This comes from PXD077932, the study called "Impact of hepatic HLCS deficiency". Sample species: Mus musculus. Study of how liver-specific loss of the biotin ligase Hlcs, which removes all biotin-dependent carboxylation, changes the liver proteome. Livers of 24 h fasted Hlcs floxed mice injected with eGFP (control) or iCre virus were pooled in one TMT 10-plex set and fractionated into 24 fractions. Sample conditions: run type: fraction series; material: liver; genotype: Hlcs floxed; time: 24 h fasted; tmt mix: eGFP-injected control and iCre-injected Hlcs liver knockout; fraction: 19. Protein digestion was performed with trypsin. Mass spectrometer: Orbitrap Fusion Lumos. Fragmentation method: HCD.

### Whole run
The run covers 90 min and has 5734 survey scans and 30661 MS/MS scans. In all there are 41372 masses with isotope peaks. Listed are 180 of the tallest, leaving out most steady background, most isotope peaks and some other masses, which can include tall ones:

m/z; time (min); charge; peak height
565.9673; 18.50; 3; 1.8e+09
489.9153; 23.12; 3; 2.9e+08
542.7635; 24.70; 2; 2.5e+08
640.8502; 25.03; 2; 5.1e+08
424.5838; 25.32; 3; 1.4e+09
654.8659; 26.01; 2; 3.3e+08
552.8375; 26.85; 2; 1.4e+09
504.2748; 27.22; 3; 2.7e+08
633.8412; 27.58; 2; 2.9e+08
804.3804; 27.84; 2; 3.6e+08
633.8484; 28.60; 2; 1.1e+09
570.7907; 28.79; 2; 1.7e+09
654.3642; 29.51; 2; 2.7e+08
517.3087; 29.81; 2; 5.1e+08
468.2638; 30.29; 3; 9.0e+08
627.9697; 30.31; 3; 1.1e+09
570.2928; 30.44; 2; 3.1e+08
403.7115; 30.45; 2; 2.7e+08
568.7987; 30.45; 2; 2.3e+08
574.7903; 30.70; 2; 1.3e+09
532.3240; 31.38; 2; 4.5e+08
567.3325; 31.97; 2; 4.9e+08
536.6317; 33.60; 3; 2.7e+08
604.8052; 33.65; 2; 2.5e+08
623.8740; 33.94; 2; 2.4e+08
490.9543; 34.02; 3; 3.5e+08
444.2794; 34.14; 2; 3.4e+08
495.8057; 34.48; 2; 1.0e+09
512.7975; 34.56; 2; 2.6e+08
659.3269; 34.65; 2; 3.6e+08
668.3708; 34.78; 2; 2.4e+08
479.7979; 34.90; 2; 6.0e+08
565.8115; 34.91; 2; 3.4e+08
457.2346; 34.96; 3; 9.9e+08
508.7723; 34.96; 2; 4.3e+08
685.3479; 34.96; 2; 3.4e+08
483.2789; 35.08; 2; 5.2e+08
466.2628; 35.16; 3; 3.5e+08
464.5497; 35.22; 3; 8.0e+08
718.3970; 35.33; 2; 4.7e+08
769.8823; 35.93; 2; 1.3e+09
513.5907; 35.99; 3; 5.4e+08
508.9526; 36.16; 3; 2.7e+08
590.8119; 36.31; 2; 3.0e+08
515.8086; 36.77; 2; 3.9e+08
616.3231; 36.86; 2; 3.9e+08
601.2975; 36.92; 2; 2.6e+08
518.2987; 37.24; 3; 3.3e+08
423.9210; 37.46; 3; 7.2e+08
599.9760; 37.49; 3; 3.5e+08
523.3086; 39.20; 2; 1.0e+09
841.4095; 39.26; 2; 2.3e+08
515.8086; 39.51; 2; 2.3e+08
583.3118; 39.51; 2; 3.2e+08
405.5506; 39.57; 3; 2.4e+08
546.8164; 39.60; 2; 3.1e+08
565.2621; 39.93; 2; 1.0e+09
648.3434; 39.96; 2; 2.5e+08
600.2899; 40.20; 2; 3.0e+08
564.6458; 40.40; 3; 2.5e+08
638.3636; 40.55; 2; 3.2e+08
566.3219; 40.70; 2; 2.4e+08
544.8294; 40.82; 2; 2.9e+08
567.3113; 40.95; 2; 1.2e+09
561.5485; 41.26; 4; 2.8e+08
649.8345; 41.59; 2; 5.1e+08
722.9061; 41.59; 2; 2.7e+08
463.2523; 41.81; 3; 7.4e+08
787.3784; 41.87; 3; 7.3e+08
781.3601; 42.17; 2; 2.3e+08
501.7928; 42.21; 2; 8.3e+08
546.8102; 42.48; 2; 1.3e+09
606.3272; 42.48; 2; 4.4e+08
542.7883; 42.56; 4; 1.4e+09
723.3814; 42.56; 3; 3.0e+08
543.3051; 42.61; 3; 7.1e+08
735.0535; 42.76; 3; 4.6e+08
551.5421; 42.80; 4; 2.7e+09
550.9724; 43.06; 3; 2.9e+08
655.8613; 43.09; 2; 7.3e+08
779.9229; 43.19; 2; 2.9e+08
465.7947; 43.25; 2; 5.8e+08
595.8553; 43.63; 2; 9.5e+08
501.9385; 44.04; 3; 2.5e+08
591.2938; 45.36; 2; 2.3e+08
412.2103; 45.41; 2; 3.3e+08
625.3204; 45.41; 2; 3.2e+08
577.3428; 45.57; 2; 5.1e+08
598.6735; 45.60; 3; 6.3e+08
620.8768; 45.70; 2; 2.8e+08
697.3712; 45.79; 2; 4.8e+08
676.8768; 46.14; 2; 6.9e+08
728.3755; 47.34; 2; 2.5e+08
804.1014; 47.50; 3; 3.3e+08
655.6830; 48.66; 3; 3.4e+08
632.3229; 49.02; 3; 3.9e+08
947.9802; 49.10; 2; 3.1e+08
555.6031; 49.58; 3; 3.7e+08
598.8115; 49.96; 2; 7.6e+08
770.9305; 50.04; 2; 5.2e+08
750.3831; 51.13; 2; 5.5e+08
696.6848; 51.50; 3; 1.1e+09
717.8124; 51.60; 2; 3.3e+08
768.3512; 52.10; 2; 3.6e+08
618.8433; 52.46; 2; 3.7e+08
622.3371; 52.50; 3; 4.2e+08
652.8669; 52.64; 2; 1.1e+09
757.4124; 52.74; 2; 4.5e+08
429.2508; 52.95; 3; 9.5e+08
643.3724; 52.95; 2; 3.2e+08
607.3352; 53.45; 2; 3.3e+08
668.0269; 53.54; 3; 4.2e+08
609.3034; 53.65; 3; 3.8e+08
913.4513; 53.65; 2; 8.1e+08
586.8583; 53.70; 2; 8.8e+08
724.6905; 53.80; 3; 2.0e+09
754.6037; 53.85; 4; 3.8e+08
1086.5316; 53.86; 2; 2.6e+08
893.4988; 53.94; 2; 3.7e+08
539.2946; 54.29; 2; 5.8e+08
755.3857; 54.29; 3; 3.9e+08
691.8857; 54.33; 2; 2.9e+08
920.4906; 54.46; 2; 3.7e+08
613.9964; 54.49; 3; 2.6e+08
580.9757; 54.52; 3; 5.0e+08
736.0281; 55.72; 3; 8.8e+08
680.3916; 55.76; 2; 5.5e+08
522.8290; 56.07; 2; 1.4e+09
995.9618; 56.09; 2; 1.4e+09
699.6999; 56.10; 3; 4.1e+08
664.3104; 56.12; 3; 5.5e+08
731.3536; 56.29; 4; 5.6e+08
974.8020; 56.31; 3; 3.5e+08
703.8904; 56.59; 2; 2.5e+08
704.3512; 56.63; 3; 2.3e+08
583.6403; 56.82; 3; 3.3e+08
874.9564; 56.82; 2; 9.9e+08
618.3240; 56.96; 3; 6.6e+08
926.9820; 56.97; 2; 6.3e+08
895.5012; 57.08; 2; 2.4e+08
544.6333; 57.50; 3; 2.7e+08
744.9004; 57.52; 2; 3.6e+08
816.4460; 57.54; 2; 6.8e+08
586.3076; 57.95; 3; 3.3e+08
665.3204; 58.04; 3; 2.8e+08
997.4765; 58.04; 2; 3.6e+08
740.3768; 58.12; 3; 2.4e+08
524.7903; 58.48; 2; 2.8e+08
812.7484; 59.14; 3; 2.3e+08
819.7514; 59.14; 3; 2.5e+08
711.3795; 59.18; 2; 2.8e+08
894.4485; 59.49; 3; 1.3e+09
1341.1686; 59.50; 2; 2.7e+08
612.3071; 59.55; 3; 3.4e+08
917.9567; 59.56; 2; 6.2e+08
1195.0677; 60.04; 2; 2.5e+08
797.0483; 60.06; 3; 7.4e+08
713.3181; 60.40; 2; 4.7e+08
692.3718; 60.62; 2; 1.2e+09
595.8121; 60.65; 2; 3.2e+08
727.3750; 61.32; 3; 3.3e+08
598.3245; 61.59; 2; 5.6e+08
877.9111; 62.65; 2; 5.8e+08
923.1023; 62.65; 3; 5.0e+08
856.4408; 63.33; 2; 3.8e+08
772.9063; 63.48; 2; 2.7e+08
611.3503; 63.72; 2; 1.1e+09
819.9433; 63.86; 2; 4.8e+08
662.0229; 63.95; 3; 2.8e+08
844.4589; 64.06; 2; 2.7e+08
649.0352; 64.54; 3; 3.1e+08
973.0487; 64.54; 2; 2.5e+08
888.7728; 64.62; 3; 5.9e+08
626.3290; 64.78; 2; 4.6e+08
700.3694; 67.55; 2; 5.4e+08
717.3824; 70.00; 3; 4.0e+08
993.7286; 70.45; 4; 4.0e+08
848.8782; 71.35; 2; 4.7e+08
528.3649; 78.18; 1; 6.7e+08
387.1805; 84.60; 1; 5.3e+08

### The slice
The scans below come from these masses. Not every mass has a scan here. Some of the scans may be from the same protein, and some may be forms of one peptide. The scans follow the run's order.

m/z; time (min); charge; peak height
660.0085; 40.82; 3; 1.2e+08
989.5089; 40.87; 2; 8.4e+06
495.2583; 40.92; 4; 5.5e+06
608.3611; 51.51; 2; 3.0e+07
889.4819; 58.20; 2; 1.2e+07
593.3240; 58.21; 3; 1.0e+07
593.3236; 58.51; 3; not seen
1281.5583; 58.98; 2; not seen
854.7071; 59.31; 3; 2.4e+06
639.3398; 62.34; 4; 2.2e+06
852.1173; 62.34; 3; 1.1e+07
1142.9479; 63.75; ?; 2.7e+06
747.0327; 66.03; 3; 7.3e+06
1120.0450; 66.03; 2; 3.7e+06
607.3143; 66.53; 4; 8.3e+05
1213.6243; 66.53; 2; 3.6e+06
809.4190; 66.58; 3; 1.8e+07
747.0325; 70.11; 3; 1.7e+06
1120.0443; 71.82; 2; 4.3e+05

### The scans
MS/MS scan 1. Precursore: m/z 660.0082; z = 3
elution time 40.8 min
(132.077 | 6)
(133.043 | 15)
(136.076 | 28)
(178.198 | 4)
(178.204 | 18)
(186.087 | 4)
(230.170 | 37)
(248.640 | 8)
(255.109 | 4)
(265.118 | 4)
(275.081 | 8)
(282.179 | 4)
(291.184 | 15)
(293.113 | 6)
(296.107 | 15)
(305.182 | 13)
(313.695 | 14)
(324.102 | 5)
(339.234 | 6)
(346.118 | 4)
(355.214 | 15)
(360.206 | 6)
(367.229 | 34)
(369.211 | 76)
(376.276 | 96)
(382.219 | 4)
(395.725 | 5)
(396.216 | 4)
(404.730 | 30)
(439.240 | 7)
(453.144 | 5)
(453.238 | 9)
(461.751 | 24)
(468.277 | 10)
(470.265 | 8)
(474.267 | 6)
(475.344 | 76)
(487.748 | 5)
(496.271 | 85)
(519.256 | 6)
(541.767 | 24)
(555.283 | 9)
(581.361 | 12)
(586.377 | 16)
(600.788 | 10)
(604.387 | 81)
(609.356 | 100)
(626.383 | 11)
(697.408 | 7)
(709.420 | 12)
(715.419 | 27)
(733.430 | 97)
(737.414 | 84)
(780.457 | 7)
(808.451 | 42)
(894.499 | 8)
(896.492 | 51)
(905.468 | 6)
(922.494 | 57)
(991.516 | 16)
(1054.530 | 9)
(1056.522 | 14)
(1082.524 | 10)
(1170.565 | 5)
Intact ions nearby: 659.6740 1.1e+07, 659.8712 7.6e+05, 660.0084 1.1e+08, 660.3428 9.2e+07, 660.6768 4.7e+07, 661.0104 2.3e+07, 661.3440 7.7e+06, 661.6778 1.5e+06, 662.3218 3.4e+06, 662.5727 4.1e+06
Peptide candidates: {"(tmt)-HELQANC(cam)YEEVK(tmt)": "99%"}
What each peak is:
376.276 y1
475.344 y2
604.387 y3
733.430 y4
896.492 y5
1056.522 y6
1170.565 y7
367.229 b1
496.271 b2
248.640 b2++
609.356 b3
305.182 b3++
737.414 b4
369.211 b4++
808.451 b5
404.730 b5++
922.494 b6
461.751 b6++
1082.524 b7
541.767 b7++
586.377 y3-H2O
715.419 y4-H2O
360.206 b4-H2O++
395.725 b5-H2O++
396.216 b5-NH3++
905.468 b6-NH3
453.238 b6-NH3++
339.234 a1
468.277 a2
581.361 a3
709.420 a4
780.457 a5
894.499 a6
1054.530 a7
186.087 int(AN)
265.118 int(YE-CO)
275.081 int(NC(cam))
293.113 int(YE)
296.107 int(C(cam)Y-CO)
324.102 int(C(cam)Y)
346.118 int(ANC(cam))
453.144 int(C(cam)YE)
133.043 immonium C(cam)
136.076 immonium Y
230.170 whole tag

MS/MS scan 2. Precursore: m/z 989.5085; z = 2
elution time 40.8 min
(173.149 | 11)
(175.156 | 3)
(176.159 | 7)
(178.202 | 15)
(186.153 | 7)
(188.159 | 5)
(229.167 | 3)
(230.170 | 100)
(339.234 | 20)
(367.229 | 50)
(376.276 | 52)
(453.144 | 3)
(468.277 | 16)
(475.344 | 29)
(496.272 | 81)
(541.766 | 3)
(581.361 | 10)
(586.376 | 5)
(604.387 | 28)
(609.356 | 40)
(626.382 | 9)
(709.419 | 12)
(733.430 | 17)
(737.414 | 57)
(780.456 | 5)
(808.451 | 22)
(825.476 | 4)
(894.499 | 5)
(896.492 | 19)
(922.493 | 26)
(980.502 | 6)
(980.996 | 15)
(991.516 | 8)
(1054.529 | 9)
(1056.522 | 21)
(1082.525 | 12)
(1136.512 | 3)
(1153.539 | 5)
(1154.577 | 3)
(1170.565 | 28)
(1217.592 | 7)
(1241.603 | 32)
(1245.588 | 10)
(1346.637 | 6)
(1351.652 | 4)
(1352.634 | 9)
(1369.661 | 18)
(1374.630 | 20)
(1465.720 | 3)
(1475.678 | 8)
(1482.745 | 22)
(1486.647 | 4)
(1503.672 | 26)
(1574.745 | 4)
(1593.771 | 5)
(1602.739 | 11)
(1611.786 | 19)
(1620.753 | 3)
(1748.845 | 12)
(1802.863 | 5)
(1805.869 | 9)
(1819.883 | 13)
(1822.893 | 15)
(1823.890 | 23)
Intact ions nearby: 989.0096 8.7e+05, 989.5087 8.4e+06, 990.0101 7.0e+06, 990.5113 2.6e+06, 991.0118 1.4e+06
The same neutral mass as scan 1, in a different charge state and at about the same time. Shared peaks include scan 1's b7++, y1, y2, y3, y4, y5, y6 and y7.
Peptide candidates: {"(tmt)-HELQANC(cam)YEEVK(tmt)": "99%"}
What each peak is:
376.276 y1
475.344 y2
604.387 y3
733.430 y4
896.492 y5
1056.522 y6
1170.565 y7
1241.603 y8
1369.661 y9
1482.745 y10
1611.786 y11
367.229 b1
496.272 b2
609.356 b3
737.414 b4
808.451 b5
922.493 b6
1082.525 b7
541.766 b7++
1245.588 b8
1374.630 b9
1503.672 b10
1602.739 b11
586.376 y3-H2O
1153.539 y7-NH3
1351.652 y9-H2O
1352.634 y9-NH3
1465.720 y10-NH3
1593.771 y11-H2O
1486.647 b10-NH3
339.234 a1
468.277 a2
581.361 a3
709.419 a4
780.456 a5
894.499 a6
1054.529 a7
1217.592 a8
1346.637 a9
1475.678 a10
1574.745 a11
980.502 prec-H2O++
980.996 prec-NH3++
453.144 int(C(cam)YE)
230.170 whole tag

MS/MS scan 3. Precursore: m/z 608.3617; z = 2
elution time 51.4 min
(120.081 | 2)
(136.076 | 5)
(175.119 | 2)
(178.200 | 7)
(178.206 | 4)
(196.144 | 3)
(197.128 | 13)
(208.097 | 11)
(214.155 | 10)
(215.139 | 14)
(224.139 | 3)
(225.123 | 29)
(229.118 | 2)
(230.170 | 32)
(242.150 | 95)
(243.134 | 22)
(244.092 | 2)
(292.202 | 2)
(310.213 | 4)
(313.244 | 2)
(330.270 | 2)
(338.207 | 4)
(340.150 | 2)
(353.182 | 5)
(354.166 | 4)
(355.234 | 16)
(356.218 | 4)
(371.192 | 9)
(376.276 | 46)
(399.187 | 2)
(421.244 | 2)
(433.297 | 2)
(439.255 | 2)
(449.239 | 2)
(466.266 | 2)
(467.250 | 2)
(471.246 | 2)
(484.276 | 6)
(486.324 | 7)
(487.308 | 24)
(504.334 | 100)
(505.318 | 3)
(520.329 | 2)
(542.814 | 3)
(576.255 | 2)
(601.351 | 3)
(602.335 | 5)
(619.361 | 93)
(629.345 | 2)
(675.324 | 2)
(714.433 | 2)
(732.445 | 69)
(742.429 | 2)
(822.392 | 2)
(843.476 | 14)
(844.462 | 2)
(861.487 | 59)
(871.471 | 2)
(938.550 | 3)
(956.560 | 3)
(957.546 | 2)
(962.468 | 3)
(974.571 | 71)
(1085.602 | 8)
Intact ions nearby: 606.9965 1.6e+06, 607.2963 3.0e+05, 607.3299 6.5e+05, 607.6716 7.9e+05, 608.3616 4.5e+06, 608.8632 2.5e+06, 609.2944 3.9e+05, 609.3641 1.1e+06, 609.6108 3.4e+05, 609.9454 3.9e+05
Peptide candidates: {"LQLEIDQK(tmt)": "99%"}
What each peak is:
376.276 y1
504.334 y2
619.361 y3
732.445 y4
861.487 y5
974.571 y6
242.150 b2
355.234 b3
484.276 b4
486.324 y2-H2O
487.308 y2-NH3
601.351 y3-H2O
602.335 y3-NH3
714.433 y4-H2O
843.476 y5-H2O
844.462 y5-NH3
956.560 y6-H2O
957.546 y6-NH3
1085.602 y7-NH3
542.814 y7-H2O++
224.139 b2-H2O
225.123 b2-NH3
338.207 b3-NH3
466.266 b4-H2O
467.250 b4-NH3
214.155 a2
215.139 int(LE-CO)
229.118 int(ID)
243.134 int(LE)
244.092 int(DQ)
353.182 int(QLE-H2O)
356.218 int(LEI)
371.192 int(QLE)
471.246 int(LEID)
230.170 whole tag

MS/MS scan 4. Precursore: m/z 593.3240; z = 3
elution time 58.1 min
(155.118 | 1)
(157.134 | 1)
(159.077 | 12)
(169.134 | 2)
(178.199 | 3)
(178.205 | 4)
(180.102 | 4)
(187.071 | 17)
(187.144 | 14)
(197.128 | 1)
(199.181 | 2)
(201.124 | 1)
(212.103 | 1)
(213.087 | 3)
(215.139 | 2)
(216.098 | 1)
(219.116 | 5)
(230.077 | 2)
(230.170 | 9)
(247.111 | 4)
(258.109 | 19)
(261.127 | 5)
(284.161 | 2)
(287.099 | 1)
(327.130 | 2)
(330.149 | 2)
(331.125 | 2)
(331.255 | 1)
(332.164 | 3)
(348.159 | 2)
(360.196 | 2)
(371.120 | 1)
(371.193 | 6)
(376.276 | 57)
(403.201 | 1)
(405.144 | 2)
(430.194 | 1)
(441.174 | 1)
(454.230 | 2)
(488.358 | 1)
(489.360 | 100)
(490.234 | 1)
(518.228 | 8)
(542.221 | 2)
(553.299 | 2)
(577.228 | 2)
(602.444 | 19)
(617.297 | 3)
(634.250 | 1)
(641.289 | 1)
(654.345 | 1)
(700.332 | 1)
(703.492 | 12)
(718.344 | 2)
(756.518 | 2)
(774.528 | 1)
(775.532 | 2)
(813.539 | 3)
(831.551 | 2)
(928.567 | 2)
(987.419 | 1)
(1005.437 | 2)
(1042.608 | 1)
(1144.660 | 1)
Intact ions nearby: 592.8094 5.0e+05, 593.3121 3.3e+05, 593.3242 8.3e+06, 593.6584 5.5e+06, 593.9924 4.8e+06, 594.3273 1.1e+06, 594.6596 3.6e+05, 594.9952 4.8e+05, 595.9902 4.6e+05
Peptide candidates: {"DAALM(ox)VTNDGATILK(tmt)": "99%"}
What each peak is:
376.276 y1
489.360 y2
602.444 y3
703.492 y4
774.528 y5
831.551 y6
187.071 b2
258.109 b3
371.193 b4
518.228 b5
617.297 b6
718.344 b7
756.518 y5-H2O
813.539 y6-H2O
928.567 y7-H2O
1042.608 y8-H2O
454.230 b5-CH4SO
553.299 b6-CH4SO
654.345 b7-CH4SO
700.332 b7-H2O
987.419 b10-NH3
159.077 a2
490.234 a5
187.144 int(TI-CO)
197.128 int(TI-H2O)
201.124 int(VT)
215.139 int(TI)
216.098 int(TN)
219.116 int(M(ox)V-CO)
230.077 int(ND)
247.111 int(M(ox)V)
261.127 int(LM(ox))
287.099 int(NDG)
330.149 int(M(ox)VT-H2O)
331.125 int(TND)
332.164 int(ALM(ox))
348.159 int(M(ox)VT)
360.196 int(LM(ox)V)
403.201 int(AALM(ox))
430.194 int(VTND)
230.170 whole tag

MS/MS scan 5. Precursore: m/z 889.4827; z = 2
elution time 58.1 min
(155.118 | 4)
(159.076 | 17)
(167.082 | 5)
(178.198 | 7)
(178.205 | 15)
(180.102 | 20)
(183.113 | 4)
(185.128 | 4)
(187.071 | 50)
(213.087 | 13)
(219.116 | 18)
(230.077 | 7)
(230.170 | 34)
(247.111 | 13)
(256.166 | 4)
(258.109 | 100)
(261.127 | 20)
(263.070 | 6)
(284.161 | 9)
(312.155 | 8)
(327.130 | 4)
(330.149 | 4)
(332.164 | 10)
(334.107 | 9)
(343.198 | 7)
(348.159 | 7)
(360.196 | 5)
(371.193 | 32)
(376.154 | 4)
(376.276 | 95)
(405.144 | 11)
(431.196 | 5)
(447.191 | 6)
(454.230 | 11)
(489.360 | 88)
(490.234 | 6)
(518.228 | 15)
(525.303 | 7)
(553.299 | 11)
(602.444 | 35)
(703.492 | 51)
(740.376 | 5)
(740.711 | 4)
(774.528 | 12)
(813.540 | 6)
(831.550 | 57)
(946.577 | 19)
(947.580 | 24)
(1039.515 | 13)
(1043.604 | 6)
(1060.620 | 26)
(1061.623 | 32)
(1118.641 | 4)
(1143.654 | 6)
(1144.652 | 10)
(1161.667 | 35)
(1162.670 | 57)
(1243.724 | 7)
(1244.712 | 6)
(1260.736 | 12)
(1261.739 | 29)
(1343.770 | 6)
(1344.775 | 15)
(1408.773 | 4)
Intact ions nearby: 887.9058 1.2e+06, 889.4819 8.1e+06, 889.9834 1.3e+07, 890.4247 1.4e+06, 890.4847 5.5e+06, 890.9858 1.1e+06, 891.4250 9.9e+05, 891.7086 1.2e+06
The same neutral mass as scan 4, at another charge and at about the same time. Shared peaks include scan 4's b4, b5, y1, y2, y3, y4, y5 and y6.
Peptide candidates: {"DAALM(ox)VTNDGATILK(tmt)": "99%"}
What each peak is:
376.276 y1
489.360 y2
602.444 y3
703.492 y4
774.528 y5
831.550 y6
946.577 y7
1060.620 y8
1161.667 y9
1260.736 y10
187.071 b2
258.109 b3
371.193 b4
518.228 b5
813.540 y6-H2O
1043.604 y8-NH3
1143.654 y9-H2O
1144.652 y9-NH3
1343.770 y11-CH4SO
454.230 b5-CH4SO
553.299 b6-CH4SO
159.076 a2
343.198 a4
490.234 a5
185.128 int(AL)
219.116 int(M(ox)V-CO)
230.077 int(ND)
247.111 int(M(ox)V)
256.166 int(AAL)
261.127 int(LM(ox))
330.149 int(M(ox)VT-H2O)
332.164 int(ALM(ox))
348.159 int(M(ox)VT)
360.196 int(LM(ox)V)
230.170 whole tag
1061.623 y8 M+1

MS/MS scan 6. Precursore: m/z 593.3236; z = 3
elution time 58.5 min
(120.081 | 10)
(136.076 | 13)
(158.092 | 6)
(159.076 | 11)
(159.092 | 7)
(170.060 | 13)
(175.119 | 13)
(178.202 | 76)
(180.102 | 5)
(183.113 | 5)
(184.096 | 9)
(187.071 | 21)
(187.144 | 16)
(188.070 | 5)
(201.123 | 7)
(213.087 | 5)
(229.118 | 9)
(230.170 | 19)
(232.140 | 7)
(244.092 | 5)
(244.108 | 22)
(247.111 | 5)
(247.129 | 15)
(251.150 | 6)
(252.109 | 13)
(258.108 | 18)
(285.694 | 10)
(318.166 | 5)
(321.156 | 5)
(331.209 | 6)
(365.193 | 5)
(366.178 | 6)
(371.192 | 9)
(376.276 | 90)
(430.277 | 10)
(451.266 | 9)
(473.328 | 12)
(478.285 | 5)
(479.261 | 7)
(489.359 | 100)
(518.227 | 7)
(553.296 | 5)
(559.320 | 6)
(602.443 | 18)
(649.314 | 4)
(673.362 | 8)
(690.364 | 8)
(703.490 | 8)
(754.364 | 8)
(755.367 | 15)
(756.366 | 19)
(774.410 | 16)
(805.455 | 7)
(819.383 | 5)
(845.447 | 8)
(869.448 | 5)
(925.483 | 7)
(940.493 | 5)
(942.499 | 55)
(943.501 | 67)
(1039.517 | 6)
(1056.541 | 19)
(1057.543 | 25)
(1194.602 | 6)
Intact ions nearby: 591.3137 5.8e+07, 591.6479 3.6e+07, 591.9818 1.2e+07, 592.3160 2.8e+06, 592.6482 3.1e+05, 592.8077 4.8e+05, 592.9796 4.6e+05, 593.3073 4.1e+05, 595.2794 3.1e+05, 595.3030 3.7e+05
Same precursor as scan 4 and at about the same time. Recurring here: scan 4's b2, b3, b4, b5, y1, y2, y3 and y4.
Peptide candidates: {"DAALM(ox)VTNDGATILK(tmt)": "99%"}
What each peak is:
376.276 y1
489.359 y2
602.443 y3
703.490 y4
187.071 b2
258.108 b3
371.192 b4
518.227 b5
553.296 b6-CH4SO
159.076 a2
244.092 int(DGA)
230.170 whole tag

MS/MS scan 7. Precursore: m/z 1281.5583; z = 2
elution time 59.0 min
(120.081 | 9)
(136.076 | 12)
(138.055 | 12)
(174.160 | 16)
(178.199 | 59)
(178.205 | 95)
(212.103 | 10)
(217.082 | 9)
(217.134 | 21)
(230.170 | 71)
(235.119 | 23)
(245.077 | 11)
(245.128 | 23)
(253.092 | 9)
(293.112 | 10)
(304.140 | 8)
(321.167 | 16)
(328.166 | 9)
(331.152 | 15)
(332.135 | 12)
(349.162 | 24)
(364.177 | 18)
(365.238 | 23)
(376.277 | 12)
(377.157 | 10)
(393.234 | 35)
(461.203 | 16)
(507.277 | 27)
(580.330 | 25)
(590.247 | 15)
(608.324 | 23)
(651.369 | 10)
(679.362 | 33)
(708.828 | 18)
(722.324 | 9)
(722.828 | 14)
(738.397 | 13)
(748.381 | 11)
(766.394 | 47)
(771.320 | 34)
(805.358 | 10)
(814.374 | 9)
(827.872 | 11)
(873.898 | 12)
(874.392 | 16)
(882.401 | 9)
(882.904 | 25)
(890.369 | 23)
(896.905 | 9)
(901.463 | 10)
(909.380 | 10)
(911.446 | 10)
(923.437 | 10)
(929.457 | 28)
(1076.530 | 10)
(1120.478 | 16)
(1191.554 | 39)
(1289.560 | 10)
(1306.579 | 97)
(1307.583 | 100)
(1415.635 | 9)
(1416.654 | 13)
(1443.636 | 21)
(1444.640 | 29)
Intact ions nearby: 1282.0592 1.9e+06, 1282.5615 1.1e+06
Peptide candidates: {"(tmt)-YNTASYFDDHPNHPFTDEY": "99%"}
What each peak is:
771.320 y6
393.234 b1
507.277 b2
608.324 b3
679.362 b4
766.394 b5
929.457 b6
1076.530 b7
1191.554 b8
1306.579 b9
1443.636 b10
722.324 b10++
827.872 b12++
293.112 y2-H2O
890.369 y7-H2O
748.381 b5-H2O
911.446 b6-H2O
1289.560 b9-NH3
365.238 a1
580.330 a3
651.369 a4
738.397 a5
901.463 a6
1415.635 a10
349.162 int(HPN)
461.203 int(PFTD)
590.247 int(PFTDE)
120.081 immonium F
136.076 immonium Y
230.170 whole tag
722.828 b10++ M+1
1307.583 b9 M+1
1444.640 b10 M+1

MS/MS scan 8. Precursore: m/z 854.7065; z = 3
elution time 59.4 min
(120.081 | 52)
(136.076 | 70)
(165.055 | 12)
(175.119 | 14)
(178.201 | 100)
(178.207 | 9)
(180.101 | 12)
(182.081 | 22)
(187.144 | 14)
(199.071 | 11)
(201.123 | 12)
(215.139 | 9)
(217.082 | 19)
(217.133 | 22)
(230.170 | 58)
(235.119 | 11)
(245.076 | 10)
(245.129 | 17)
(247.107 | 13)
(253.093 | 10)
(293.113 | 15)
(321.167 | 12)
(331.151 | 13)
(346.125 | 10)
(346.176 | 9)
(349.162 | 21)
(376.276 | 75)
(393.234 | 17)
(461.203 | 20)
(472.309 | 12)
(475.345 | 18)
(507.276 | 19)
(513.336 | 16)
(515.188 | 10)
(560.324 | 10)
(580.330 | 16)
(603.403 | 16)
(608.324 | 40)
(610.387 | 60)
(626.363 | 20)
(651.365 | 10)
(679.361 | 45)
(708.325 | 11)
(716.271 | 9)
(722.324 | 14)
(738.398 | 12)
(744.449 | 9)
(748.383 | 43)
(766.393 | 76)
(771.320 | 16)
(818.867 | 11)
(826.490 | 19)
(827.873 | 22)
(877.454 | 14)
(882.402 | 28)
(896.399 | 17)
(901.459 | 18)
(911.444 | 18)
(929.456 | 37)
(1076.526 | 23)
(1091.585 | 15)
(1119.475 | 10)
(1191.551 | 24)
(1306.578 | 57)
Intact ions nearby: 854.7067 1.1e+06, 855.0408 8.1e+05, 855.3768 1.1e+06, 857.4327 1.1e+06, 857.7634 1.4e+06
Same neutral mass as scan 7, at another charge and at about the same time. The peaks in common include scan 7's b5, b6, b7, b8, b9, b10++, b12++ and y6.
Peptide candidates: {"(tmt)-YNTASYFDDHPNHPFTDEY": "99%"}
What each peak is:
182.081 y1
771.320 y6
1119.475 y9
393.234 b1
507.276 b2
608.324 b3
679.361 b4
766.393 b5
929.456 b6
1076.526 b7
1191.551 b8
1306.578 b9
722.324 b10++
827.873 b12++
896.399 b13++
293.113 y2-H2O
748.383 b5-H2O
911.444 b6-H2O
818.867 b12-H2O++
580.330 a3
651.365 a4
738.398 a5
901.459 a6
199.071 int(TD-H2O)
217.082 int(TD)
217.133 int(PF-CO)
235.119 int(HP)
245.076 int(DE)
245.129 int(PF)
253.093 int(DH)
346.125 int(TDE)
346.176 int(PFT)
349.162 int(HPN)
461.203 int(PFTD)
515.188 int(FDDH)
120.081 immonium F
136.076 immonium Y
230.170 whole tag

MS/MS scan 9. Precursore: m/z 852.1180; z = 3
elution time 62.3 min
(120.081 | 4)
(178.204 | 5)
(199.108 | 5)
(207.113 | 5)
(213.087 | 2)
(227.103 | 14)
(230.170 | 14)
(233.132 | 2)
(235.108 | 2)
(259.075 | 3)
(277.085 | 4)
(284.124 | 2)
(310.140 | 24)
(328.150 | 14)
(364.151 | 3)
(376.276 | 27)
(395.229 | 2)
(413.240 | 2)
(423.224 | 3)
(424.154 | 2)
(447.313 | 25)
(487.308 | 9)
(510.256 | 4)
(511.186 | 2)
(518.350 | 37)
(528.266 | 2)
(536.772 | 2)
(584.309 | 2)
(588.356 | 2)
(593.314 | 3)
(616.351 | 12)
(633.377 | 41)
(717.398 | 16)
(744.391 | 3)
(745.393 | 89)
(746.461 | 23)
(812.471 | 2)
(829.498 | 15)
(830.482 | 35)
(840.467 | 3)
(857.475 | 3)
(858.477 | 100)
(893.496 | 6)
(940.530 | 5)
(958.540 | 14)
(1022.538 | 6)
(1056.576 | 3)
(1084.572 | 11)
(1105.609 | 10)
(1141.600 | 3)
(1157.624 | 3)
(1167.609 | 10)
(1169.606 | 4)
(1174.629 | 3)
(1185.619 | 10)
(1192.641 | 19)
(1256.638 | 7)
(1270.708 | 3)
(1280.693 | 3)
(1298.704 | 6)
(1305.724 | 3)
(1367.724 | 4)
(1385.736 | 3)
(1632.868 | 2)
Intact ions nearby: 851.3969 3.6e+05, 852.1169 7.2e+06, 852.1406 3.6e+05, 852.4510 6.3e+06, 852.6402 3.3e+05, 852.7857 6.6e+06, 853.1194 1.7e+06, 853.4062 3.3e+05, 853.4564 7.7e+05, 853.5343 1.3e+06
Peptide candidates: {"K(tmt)EEEIPETISFEM(ox)LDAAK(tmt)": "99%"}
What each peak is:
376.276 y1
447.313 y2
518.350 y3
633.377 y4
746.461 y5
893.496 y6
1022.538 y7
1169.606 y8
1256.638 y9
487.308 b2
616.351 b3
745.393 b4
858.477 b5
1084.572 b7
1185.619 b8
593.314 b8++
1298.704 b9
1385.736 b10
829.498 y6-CH4SO
958.540 y7-CH4SO
1105.609 y8-CH4SO
1192.641 y9-CH4SO
1305.724 y10-CH4SO
1632.868 y13-CH4SO
840.467 b5-H2O
1167.609 b8-H2O
584.309 b8-H2O++
1280.693 b9-H2O
1367.724 b10-H2O
588.356 a3
717.398 a4
830.482 a5
1056.576 a7
1157.624 a8
1270.708 a9
199.108 int(PE-CO)
207.113 int(SF-CO)
227.103 int(PE)
235.108 int(SF)
259.075 int(EM(ox)-H2O)
277.085 int(EM(ox))
310.140 int(PET-H2O)
328.150 int(PET)
364.151 int(SFE)
424.154 int(FEM(ox))
511.186 int(SFEM(ox))
528.266 int(PETIS)
120.081 immonium F
230.170 whole tag

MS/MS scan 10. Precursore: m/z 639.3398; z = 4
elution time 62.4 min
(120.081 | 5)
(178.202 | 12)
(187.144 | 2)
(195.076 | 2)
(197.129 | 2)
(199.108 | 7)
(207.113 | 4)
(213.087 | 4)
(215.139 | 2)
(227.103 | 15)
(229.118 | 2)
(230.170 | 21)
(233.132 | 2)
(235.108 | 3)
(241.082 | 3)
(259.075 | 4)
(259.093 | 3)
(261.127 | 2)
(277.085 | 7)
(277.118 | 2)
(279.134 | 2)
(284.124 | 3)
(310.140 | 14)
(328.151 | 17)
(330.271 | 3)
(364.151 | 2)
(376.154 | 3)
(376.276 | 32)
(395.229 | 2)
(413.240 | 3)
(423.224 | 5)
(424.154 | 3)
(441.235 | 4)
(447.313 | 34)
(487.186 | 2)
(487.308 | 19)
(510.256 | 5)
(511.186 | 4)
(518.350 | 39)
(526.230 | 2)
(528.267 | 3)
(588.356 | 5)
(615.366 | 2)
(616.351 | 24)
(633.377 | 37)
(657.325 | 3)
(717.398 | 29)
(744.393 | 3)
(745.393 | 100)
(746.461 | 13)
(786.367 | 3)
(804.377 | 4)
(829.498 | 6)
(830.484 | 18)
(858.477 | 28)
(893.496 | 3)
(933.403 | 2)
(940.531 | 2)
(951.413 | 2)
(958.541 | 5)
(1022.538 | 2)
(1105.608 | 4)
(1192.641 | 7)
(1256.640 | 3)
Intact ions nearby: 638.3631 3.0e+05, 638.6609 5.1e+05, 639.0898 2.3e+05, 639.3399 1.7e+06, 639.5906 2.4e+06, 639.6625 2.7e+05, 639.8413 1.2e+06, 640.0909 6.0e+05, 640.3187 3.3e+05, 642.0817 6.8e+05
Same neutral mass as scan 9, in a different charge state and at about the same time. Shared peaks include scan 9's y1, y2, y3, y4, y5, y6, y7 and y9.
Peptide candidates: {"K(tmt)EEEIPETISFEM(ox)LDAAK(tmt)": "98%"}
What each peak is:
376.276 y1
447.313 y2
518.350 y3
633.377 y4
746.461 y5
893.496 y6
1022.538 y7
1256.640 y9
487.308 b2
616.351 b3
745.393 b4
858.477 b5
615.366 y4-H2O
829.498 y6-CH4SO
958.541 y7-CH4SO
1105.608 y8-CH4SO
1192.641 y9-CH4SO
330.271 a1
588.356 a3
717.398 a4
830.484 a5
187.144 int(TI-CO)
197.129 int(TI-H2O)
199.108 int(PE-CO)
207.113 int(SF-CO)
215.139 int(TI)
227.103 int(PE)
229.118 int(LD)
233.132 int(M(ox)L-CO)
235.108 int(SF)
241.082 int(EE-H2O)
259.075 int(EM(ox)-H2O)
259.093 int(EE)
261.127 int(M(ox)L)
277.085 int(EM(ox))
277.118 int(FE)
310.140 int(PET-H2O)
328.151 int(PET)
364.151 int(SFE)
376.154 int(M(ox)LD)
424.154 int(FEM(ox))
441.235 int(IPET)
511.186 int(SFEM(ox))
528.267 int(PETIS)
120.081 immonium F
230.170 whole tag

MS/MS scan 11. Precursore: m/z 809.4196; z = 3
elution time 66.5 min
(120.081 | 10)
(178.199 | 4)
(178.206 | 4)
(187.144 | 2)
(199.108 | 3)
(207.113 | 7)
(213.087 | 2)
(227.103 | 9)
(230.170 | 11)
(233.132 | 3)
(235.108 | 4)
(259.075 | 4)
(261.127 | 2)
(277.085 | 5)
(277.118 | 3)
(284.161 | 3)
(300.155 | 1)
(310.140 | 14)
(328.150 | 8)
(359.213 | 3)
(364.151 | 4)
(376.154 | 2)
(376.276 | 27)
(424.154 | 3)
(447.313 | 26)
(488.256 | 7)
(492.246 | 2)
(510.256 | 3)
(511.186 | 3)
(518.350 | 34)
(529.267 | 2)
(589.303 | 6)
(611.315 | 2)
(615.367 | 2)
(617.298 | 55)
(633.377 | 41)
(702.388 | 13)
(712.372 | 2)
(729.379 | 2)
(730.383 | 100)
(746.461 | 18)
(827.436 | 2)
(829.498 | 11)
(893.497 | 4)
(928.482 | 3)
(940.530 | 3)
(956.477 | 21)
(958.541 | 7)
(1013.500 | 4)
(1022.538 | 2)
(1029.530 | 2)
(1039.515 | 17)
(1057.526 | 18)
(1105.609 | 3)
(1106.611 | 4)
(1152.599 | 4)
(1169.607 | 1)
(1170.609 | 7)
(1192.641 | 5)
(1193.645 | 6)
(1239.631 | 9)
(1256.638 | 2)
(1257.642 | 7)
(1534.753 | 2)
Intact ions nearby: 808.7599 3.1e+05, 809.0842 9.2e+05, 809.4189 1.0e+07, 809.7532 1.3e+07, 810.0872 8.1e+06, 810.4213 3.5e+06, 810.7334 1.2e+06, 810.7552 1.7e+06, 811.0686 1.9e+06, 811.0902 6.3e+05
Relative to scan 10, this peptide measures about 128.09 Da lighter. Shared peaks include scan 10's y1, y2, y3, y4, y5, y6, y7 and y9. Moved by the same mass: scan 10's b2 to 359.213 (b1 here), b3 to 488.256 (b2 here), b4 to 617.298 (b3 here), b5 to 730.383 (b4 here).
Peptide candidates: {"(tmt)-EEEIPETISFEM(ox)LDAAK(tmt)": "99%"}
What each peak is:
376.276 y1
447.313 y2
518.350 y3
633.377 y4
746.461 y5
893.497 y6
1022.538 y7
1169.607 y8
1256.638 y9
359.213 b1
488.256 b2
617.298 b3
730.383 b4
827.436 b5
956.477 b6
1057.526 b7
1170.609 b8
1257.642 b9
615.367 y4-H2O
829.498 y6-CH4SO
958.541 y7-CH4SO
1105.609 y8-CH4SO
1192.641 y9-CH4SO
712.372 b4-H2O
1039.515 b7-H2O
1152.599 b8-H2O
1239.631 b9-H2O
589.303 a3
702.388 a4
928.482 a6
1029.530 a7
199.108 int(PE-CO)
207.113 int(SF-CO)
227.103 int(PE)
233.132 int(M(ox)L-CO)
235.108 int(SF)
259.075 int(EM(ox)-H2O)
261.127 int(M(ox)L)
277.085 int(EM(ox))
277.118 int(FE)
300.155 int(LDA)
310.140 int(PET-H2O)
328.150 int(PET)
364.151 int(SFE)
376.154 int(M(ox)LD)
424.154 int(FEM(ox))
511.186 int(SFEM(ox))
120.081 immonium F
230.170 whole tag
1106.611 y8-CH4SO M+1
1193.645 y9-CH4SO M+1

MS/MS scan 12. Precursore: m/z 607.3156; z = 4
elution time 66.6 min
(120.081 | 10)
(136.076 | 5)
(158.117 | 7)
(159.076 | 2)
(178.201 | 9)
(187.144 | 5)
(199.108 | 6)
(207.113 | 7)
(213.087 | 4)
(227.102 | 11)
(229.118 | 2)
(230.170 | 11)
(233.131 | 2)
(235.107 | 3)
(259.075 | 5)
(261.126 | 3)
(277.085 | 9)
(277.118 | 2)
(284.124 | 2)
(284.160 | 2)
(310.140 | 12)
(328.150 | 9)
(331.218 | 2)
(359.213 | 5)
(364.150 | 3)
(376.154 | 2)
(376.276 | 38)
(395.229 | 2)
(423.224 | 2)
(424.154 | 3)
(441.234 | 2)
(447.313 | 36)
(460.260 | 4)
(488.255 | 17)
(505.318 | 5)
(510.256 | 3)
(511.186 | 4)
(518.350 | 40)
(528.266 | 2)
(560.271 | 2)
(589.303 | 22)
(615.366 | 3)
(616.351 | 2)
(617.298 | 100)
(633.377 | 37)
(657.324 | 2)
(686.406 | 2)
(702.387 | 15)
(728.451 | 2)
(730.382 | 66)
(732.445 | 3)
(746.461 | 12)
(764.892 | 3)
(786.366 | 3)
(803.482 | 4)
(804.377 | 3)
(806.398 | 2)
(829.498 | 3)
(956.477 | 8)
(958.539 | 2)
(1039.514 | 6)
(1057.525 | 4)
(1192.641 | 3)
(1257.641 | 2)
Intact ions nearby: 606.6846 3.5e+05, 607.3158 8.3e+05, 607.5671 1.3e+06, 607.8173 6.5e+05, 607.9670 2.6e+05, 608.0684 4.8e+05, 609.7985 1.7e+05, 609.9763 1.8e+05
The same neutral mass as scan 11, at another charge and at about the same time. Recurring here: that scan's b6, b7, b9, y1, y2, y3, y4 and y5.
Peptide candidates: {"(tmt)-EEEIPETISFEM(ox)LDAAK(tmt)": "99%"}
What each peak is:
376.276 y1
447.313 y2
518.350 y3
633.377 y4
746.461 y5
359.213 b1
488.255 b2
617.298 b3
730.382 b4
956.477 b6
1057.525 b7
1257.641 b9
615.366 y4-H2O
616.351 y4-NH3
728.451 y5-H2O
829.498 y6-CH4SO
958.539 y7-CH4SO
1192.641 y9-CH4SO
1039.514 b7-H2O
331.218 a1
460.260 a2
589.303 a3
702.387 a4
199.108 int(PE-CO)
207.113 int(SF-CO)
227.102 int(PE)
229.118 int(LD)
233.131 int(M(ox)L-CO)
235.107 int(SF)
259.075 int(EM(ox)-H2O)
261.126 int(M(ox)L)
277.085 int(EM(ox))
277.118 int(FE)
310.140 int(PET-H2O)
328.150 int(PET)
364.150 int(SFE)
376.154 int(M(ox)LD)
424.154 int(FEM(ox))
441.234 int(IPET)
511.186 int(SFEM(ox))
528.266 int(PETIS)
120.081 immonium F
230.170 whole tag

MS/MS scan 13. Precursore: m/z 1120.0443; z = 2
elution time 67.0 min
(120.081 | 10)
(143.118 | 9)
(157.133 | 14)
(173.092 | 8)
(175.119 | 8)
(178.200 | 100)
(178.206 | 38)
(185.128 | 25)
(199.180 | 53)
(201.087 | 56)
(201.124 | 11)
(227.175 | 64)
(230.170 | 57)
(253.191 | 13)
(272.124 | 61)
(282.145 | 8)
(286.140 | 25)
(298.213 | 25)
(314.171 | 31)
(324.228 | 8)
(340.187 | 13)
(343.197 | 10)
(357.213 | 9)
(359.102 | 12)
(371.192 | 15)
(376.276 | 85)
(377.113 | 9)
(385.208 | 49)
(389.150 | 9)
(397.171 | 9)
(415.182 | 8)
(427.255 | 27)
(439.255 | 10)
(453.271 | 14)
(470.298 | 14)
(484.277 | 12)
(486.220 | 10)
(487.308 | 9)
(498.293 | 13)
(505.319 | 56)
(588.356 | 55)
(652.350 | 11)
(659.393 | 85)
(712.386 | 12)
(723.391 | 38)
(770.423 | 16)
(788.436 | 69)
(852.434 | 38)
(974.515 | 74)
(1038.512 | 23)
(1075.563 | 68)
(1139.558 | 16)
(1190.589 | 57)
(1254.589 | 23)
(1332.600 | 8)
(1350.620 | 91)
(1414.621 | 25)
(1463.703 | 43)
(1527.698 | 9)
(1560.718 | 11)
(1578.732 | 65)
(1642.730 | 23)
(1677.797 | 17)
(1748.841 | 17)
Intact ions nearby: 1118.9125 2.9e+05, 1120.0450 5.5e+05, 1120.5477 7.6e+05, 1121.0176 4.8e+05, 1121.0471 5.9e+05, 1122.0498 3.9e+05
Peptide candidates: {"LLAEAVDLC(cam)DTWEAM(ox)EK(tmt)": "99%"}
What each peak is:
376.276 y1
505.319 y2
652.350 y3
723.391 y4
852.434 y5
1038.512 y6
1139.558 y7
1254.589 y8
1414.621 y9
1527.698 y10
1642.730 y11
227.175 b2
298.213 b3
427.255 b4
498.293 b5
712.386 b7
487.308 y2-H2O
588.356 y3-CH4SO
659.393 y4-CH4SO
788.436 y5-CH4SO
974.515 y6-CH4SO
1075.563 y7-CH4SO
1190.589 y8-CH4SO
1350.620 y9-CH4SO
1463.703 y10-CH4SO
1578.732 y11-CH4SO
1677.797 y12-CH4SO
1748.841 y13-CH4SO
199.180 a2
470.298 a5
272.124 int(AEA)
286.140 int(AVD)
314.171 int(LAE)
359.102 int(C(cam)DT-H2O)
371.192 int(AEAV)
377.113 int(C(cam)DT)
385.208 int(LAEA)
389.150 int(DLC(cam))
415.182 int(EAVD)
230.170 whole tag

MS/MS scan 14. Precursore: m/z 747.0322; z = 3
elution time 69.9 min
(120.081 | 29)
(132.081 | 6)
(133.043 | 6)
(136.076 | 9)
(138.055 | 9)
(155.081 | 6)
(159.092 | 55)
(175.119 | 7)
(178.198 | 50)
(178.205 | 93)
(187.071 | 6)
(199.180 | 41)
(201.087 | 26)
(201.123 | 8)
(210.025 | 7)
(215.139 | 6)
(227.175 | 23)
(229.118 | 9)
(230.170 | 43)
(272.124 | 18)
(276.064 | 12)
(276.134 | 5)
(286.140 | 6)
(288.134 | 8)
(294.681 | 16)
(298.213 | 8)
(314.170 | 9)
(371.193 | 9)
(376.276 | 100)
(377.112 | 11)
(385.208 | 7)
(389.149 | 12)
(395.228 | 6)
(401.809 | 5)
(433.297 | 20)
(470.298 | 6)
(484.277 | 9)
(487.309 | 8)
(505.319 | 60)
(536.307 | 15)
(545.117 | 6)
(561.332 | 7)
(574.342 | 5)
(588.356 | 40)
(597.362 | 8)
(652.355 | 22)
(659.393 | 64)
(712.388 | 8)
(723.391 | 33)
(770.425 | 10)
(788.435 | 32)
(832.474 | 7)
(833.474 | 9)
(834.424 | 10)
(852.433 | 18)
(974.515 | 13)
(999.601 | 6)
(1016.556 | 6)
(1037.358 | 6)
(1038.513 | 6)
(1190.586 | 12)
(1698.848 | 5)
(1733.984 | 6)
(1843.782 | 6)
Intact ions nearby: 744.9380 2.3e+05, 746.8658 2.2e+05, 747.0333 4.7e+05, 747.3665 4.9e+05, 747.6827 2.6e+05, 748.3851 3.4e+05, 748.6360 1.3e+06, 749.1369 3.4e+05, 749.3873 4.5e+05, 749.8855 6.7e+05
The same neutral mass as scan 13, in a different charge state, but 3 min later. Shared peaks include that scan's b3, b7, y1, y2, y3, y4, y5 and y6.
Peptide candidates: {"LLAEAVDLC(cam)DTWEAM(ox)EK(tmt)": "99%"}
What each peak is:
376.276 y1
505.319 y2
652.355 y3
723.391 y4
852.433 y5
1038.513 y6
227.175 b2
298.213 b3
597.362 b6
712.388 b7
487.309 y2-H2O
588.356 y3-CH4SO
659.393 y4-CH4SO
788.435 y5-CH4SO
834.424 y5-H2O
974.515 y6-CH4SO
1190.586 y8-CH4SO
199.180 a2
272.124 int(AEA)
286.140 int(AVD)
314.170 int(LAE)
371.193 int(AEAV)
377.112 int(C(cam)DT)
385.208 int(LAEA)
389.149 int(DLC(cam))
133.043 immonium C(cam)
159.092 immonium W
230.170 whole tag

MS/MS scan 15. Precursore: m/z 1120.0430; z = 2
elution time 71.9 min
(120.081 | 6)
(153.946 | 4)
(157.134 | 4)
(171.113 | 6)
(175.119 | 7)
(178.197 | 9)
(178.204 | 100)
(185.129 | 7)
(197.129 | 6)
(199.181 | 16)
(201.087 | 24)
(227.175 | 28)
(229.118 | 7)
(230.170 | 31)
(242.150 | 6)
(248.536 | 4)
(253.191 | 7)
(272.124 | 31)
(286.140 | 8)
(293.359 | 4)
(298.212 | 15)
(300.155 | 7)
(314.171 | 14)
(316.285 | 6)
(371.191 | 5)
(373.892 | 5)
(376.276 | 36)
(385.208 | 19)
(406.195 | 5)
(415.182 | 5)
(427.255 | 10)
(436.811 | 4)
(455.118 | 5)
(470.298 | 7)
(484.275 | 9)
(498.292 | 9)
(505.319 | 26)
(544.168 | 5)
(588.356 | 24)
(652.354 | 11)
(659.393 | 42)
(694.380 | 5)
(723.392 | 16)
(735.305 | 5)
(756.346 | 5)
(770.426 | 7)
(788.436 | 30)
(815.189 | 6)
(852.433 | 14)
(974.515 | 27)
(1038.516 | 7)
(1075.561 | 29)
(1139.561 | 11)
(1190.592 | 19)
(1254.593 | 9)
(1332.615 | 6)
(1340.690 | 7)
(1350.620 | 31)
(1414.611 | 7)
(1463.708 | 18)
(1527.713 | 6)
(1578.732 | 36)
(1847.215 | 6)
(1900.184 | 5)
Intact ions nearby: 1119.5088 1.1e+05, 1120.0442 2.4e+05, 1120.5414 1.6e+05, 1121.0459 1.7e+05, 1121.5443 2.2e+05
Same precursor as scan 13, but 5 min later. Recurring here: that scan's y3, y4, y5, y6, y7, y8, y9 and y10.
Peptide candidates: {"LLAEAVDLC(cam)DTWEAM(ox)EK(tmt)": "99%"}
What each peak is:
376.276 y1
505.319 y2
652.354 y3
723.392 y4
852.433 y5
1038.516 y6
1139.561 y7
1254.593 y8
1414.611 y9
1527.713 y10
227.175 b2
298.212 b3
427.255 b4
498.292 b5
588.356 y3-CH4SO
659.393 y4-CH4SO
788.436 y5-CH4SO
974.515 y6-CH4SO
1075.561 y7-CH4SO
1190.592 y8-CH4SO
1350.620 y9-CH4SO
1463.708 y10-CH4SO
1578.732 y11-CH4SO
694.380 b7-H2O
199.181 a2
470.298 a5
272.124 int(AEA)
286.140 int(AVD)
300.155 int(EAV)
314.171 int(LAE)
371.191 int(AEAV)
385.208 int(LAEA)
415.182 int(EAVD)
230.170 whole tag

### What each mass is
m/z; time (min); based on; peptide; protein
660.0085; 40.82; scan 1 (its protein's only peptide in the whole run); (tmt)-HELQANC(cam)YEEVK(tmt); Cfl1 (rests on one peptide)
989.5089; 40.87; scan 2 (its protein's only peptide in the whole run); (tmt)-HELQANC(cam)YEEVK(tmt); Cfl1 (rests on one peptide)
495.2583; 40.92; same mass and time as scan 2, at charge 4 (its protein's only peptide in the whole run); (tmt)-HELQANC(cam)YEEVK(tmt); Cfl1 (rests on one peptide)
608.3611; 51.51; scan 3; LQLEIDQK(tmt); Nudc
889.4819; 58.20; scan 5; DAALM(ox)VTNDGATILK(tmt); Cct2
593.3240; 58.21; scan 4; DAALM(ox)VTNDGATILK(tmt); Cct2
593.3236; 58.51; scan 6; DAALM(ox)VTNDGATILK(tmt); Cct2
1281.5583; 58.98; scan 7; (tmt)-YNTASYFDDHPNHPFTDEY; Akr1c14
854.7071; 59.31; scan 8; (tmt)-YNTASYFDDHPNHPFTDEY; Akr1c14
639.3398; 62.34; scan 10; K(tmt)EEEIPETISFEM(ox)LDAAK(tmt); Fam162a
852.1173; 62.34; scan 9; K(tmt)EEEIPETISFEM(ox)LDAAK(tmt); Fam162a
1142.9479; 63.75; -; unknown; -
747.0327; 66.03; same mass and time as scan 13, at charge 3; LLAEAVDLC(cam)DTWEAM(ox)EK(tmt); Akr1c14
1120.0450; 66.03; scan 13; LLAEAVDLC(cam)DTWEAM(ox)EK(tmt); Akr1c14
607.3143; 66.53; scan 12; (tmt)-EEEIPETISFEM(ox)LDAAK(tmt); Fam162a
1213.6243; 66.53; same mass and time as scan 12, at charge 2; (tmt)-EEEIPETISFEM(ox)LDAAK(tmt); Fam162a
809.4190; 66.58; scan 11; (tmt)-EEEIPETISFEM(ox)LDAAK(tmt); Fam162a
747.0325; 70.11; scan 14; LLAEAVDLC(cam)DTWEAM(ox)EK(tmt); Akr1c14
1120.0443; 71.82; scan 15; LLAEAVDLC(cam)DTWEAM(ox)EK(tmt); Akr1c14

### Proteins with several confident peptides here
- Scans 7, 8, 13, 14 and 15: 2 peptides of 3-alpha-hydroxysteroid dehydrogenase type 1 (Akr1c14, Q91WT7). These scans cover residues 137-153 and 305-323 of its 323 residues.
- Scans 9, 10, 11 and 12: 2 peptides of Protein FAM162A (Fam162a, Q9D6U8). These scans cover residues 80-97 of its 155 residues.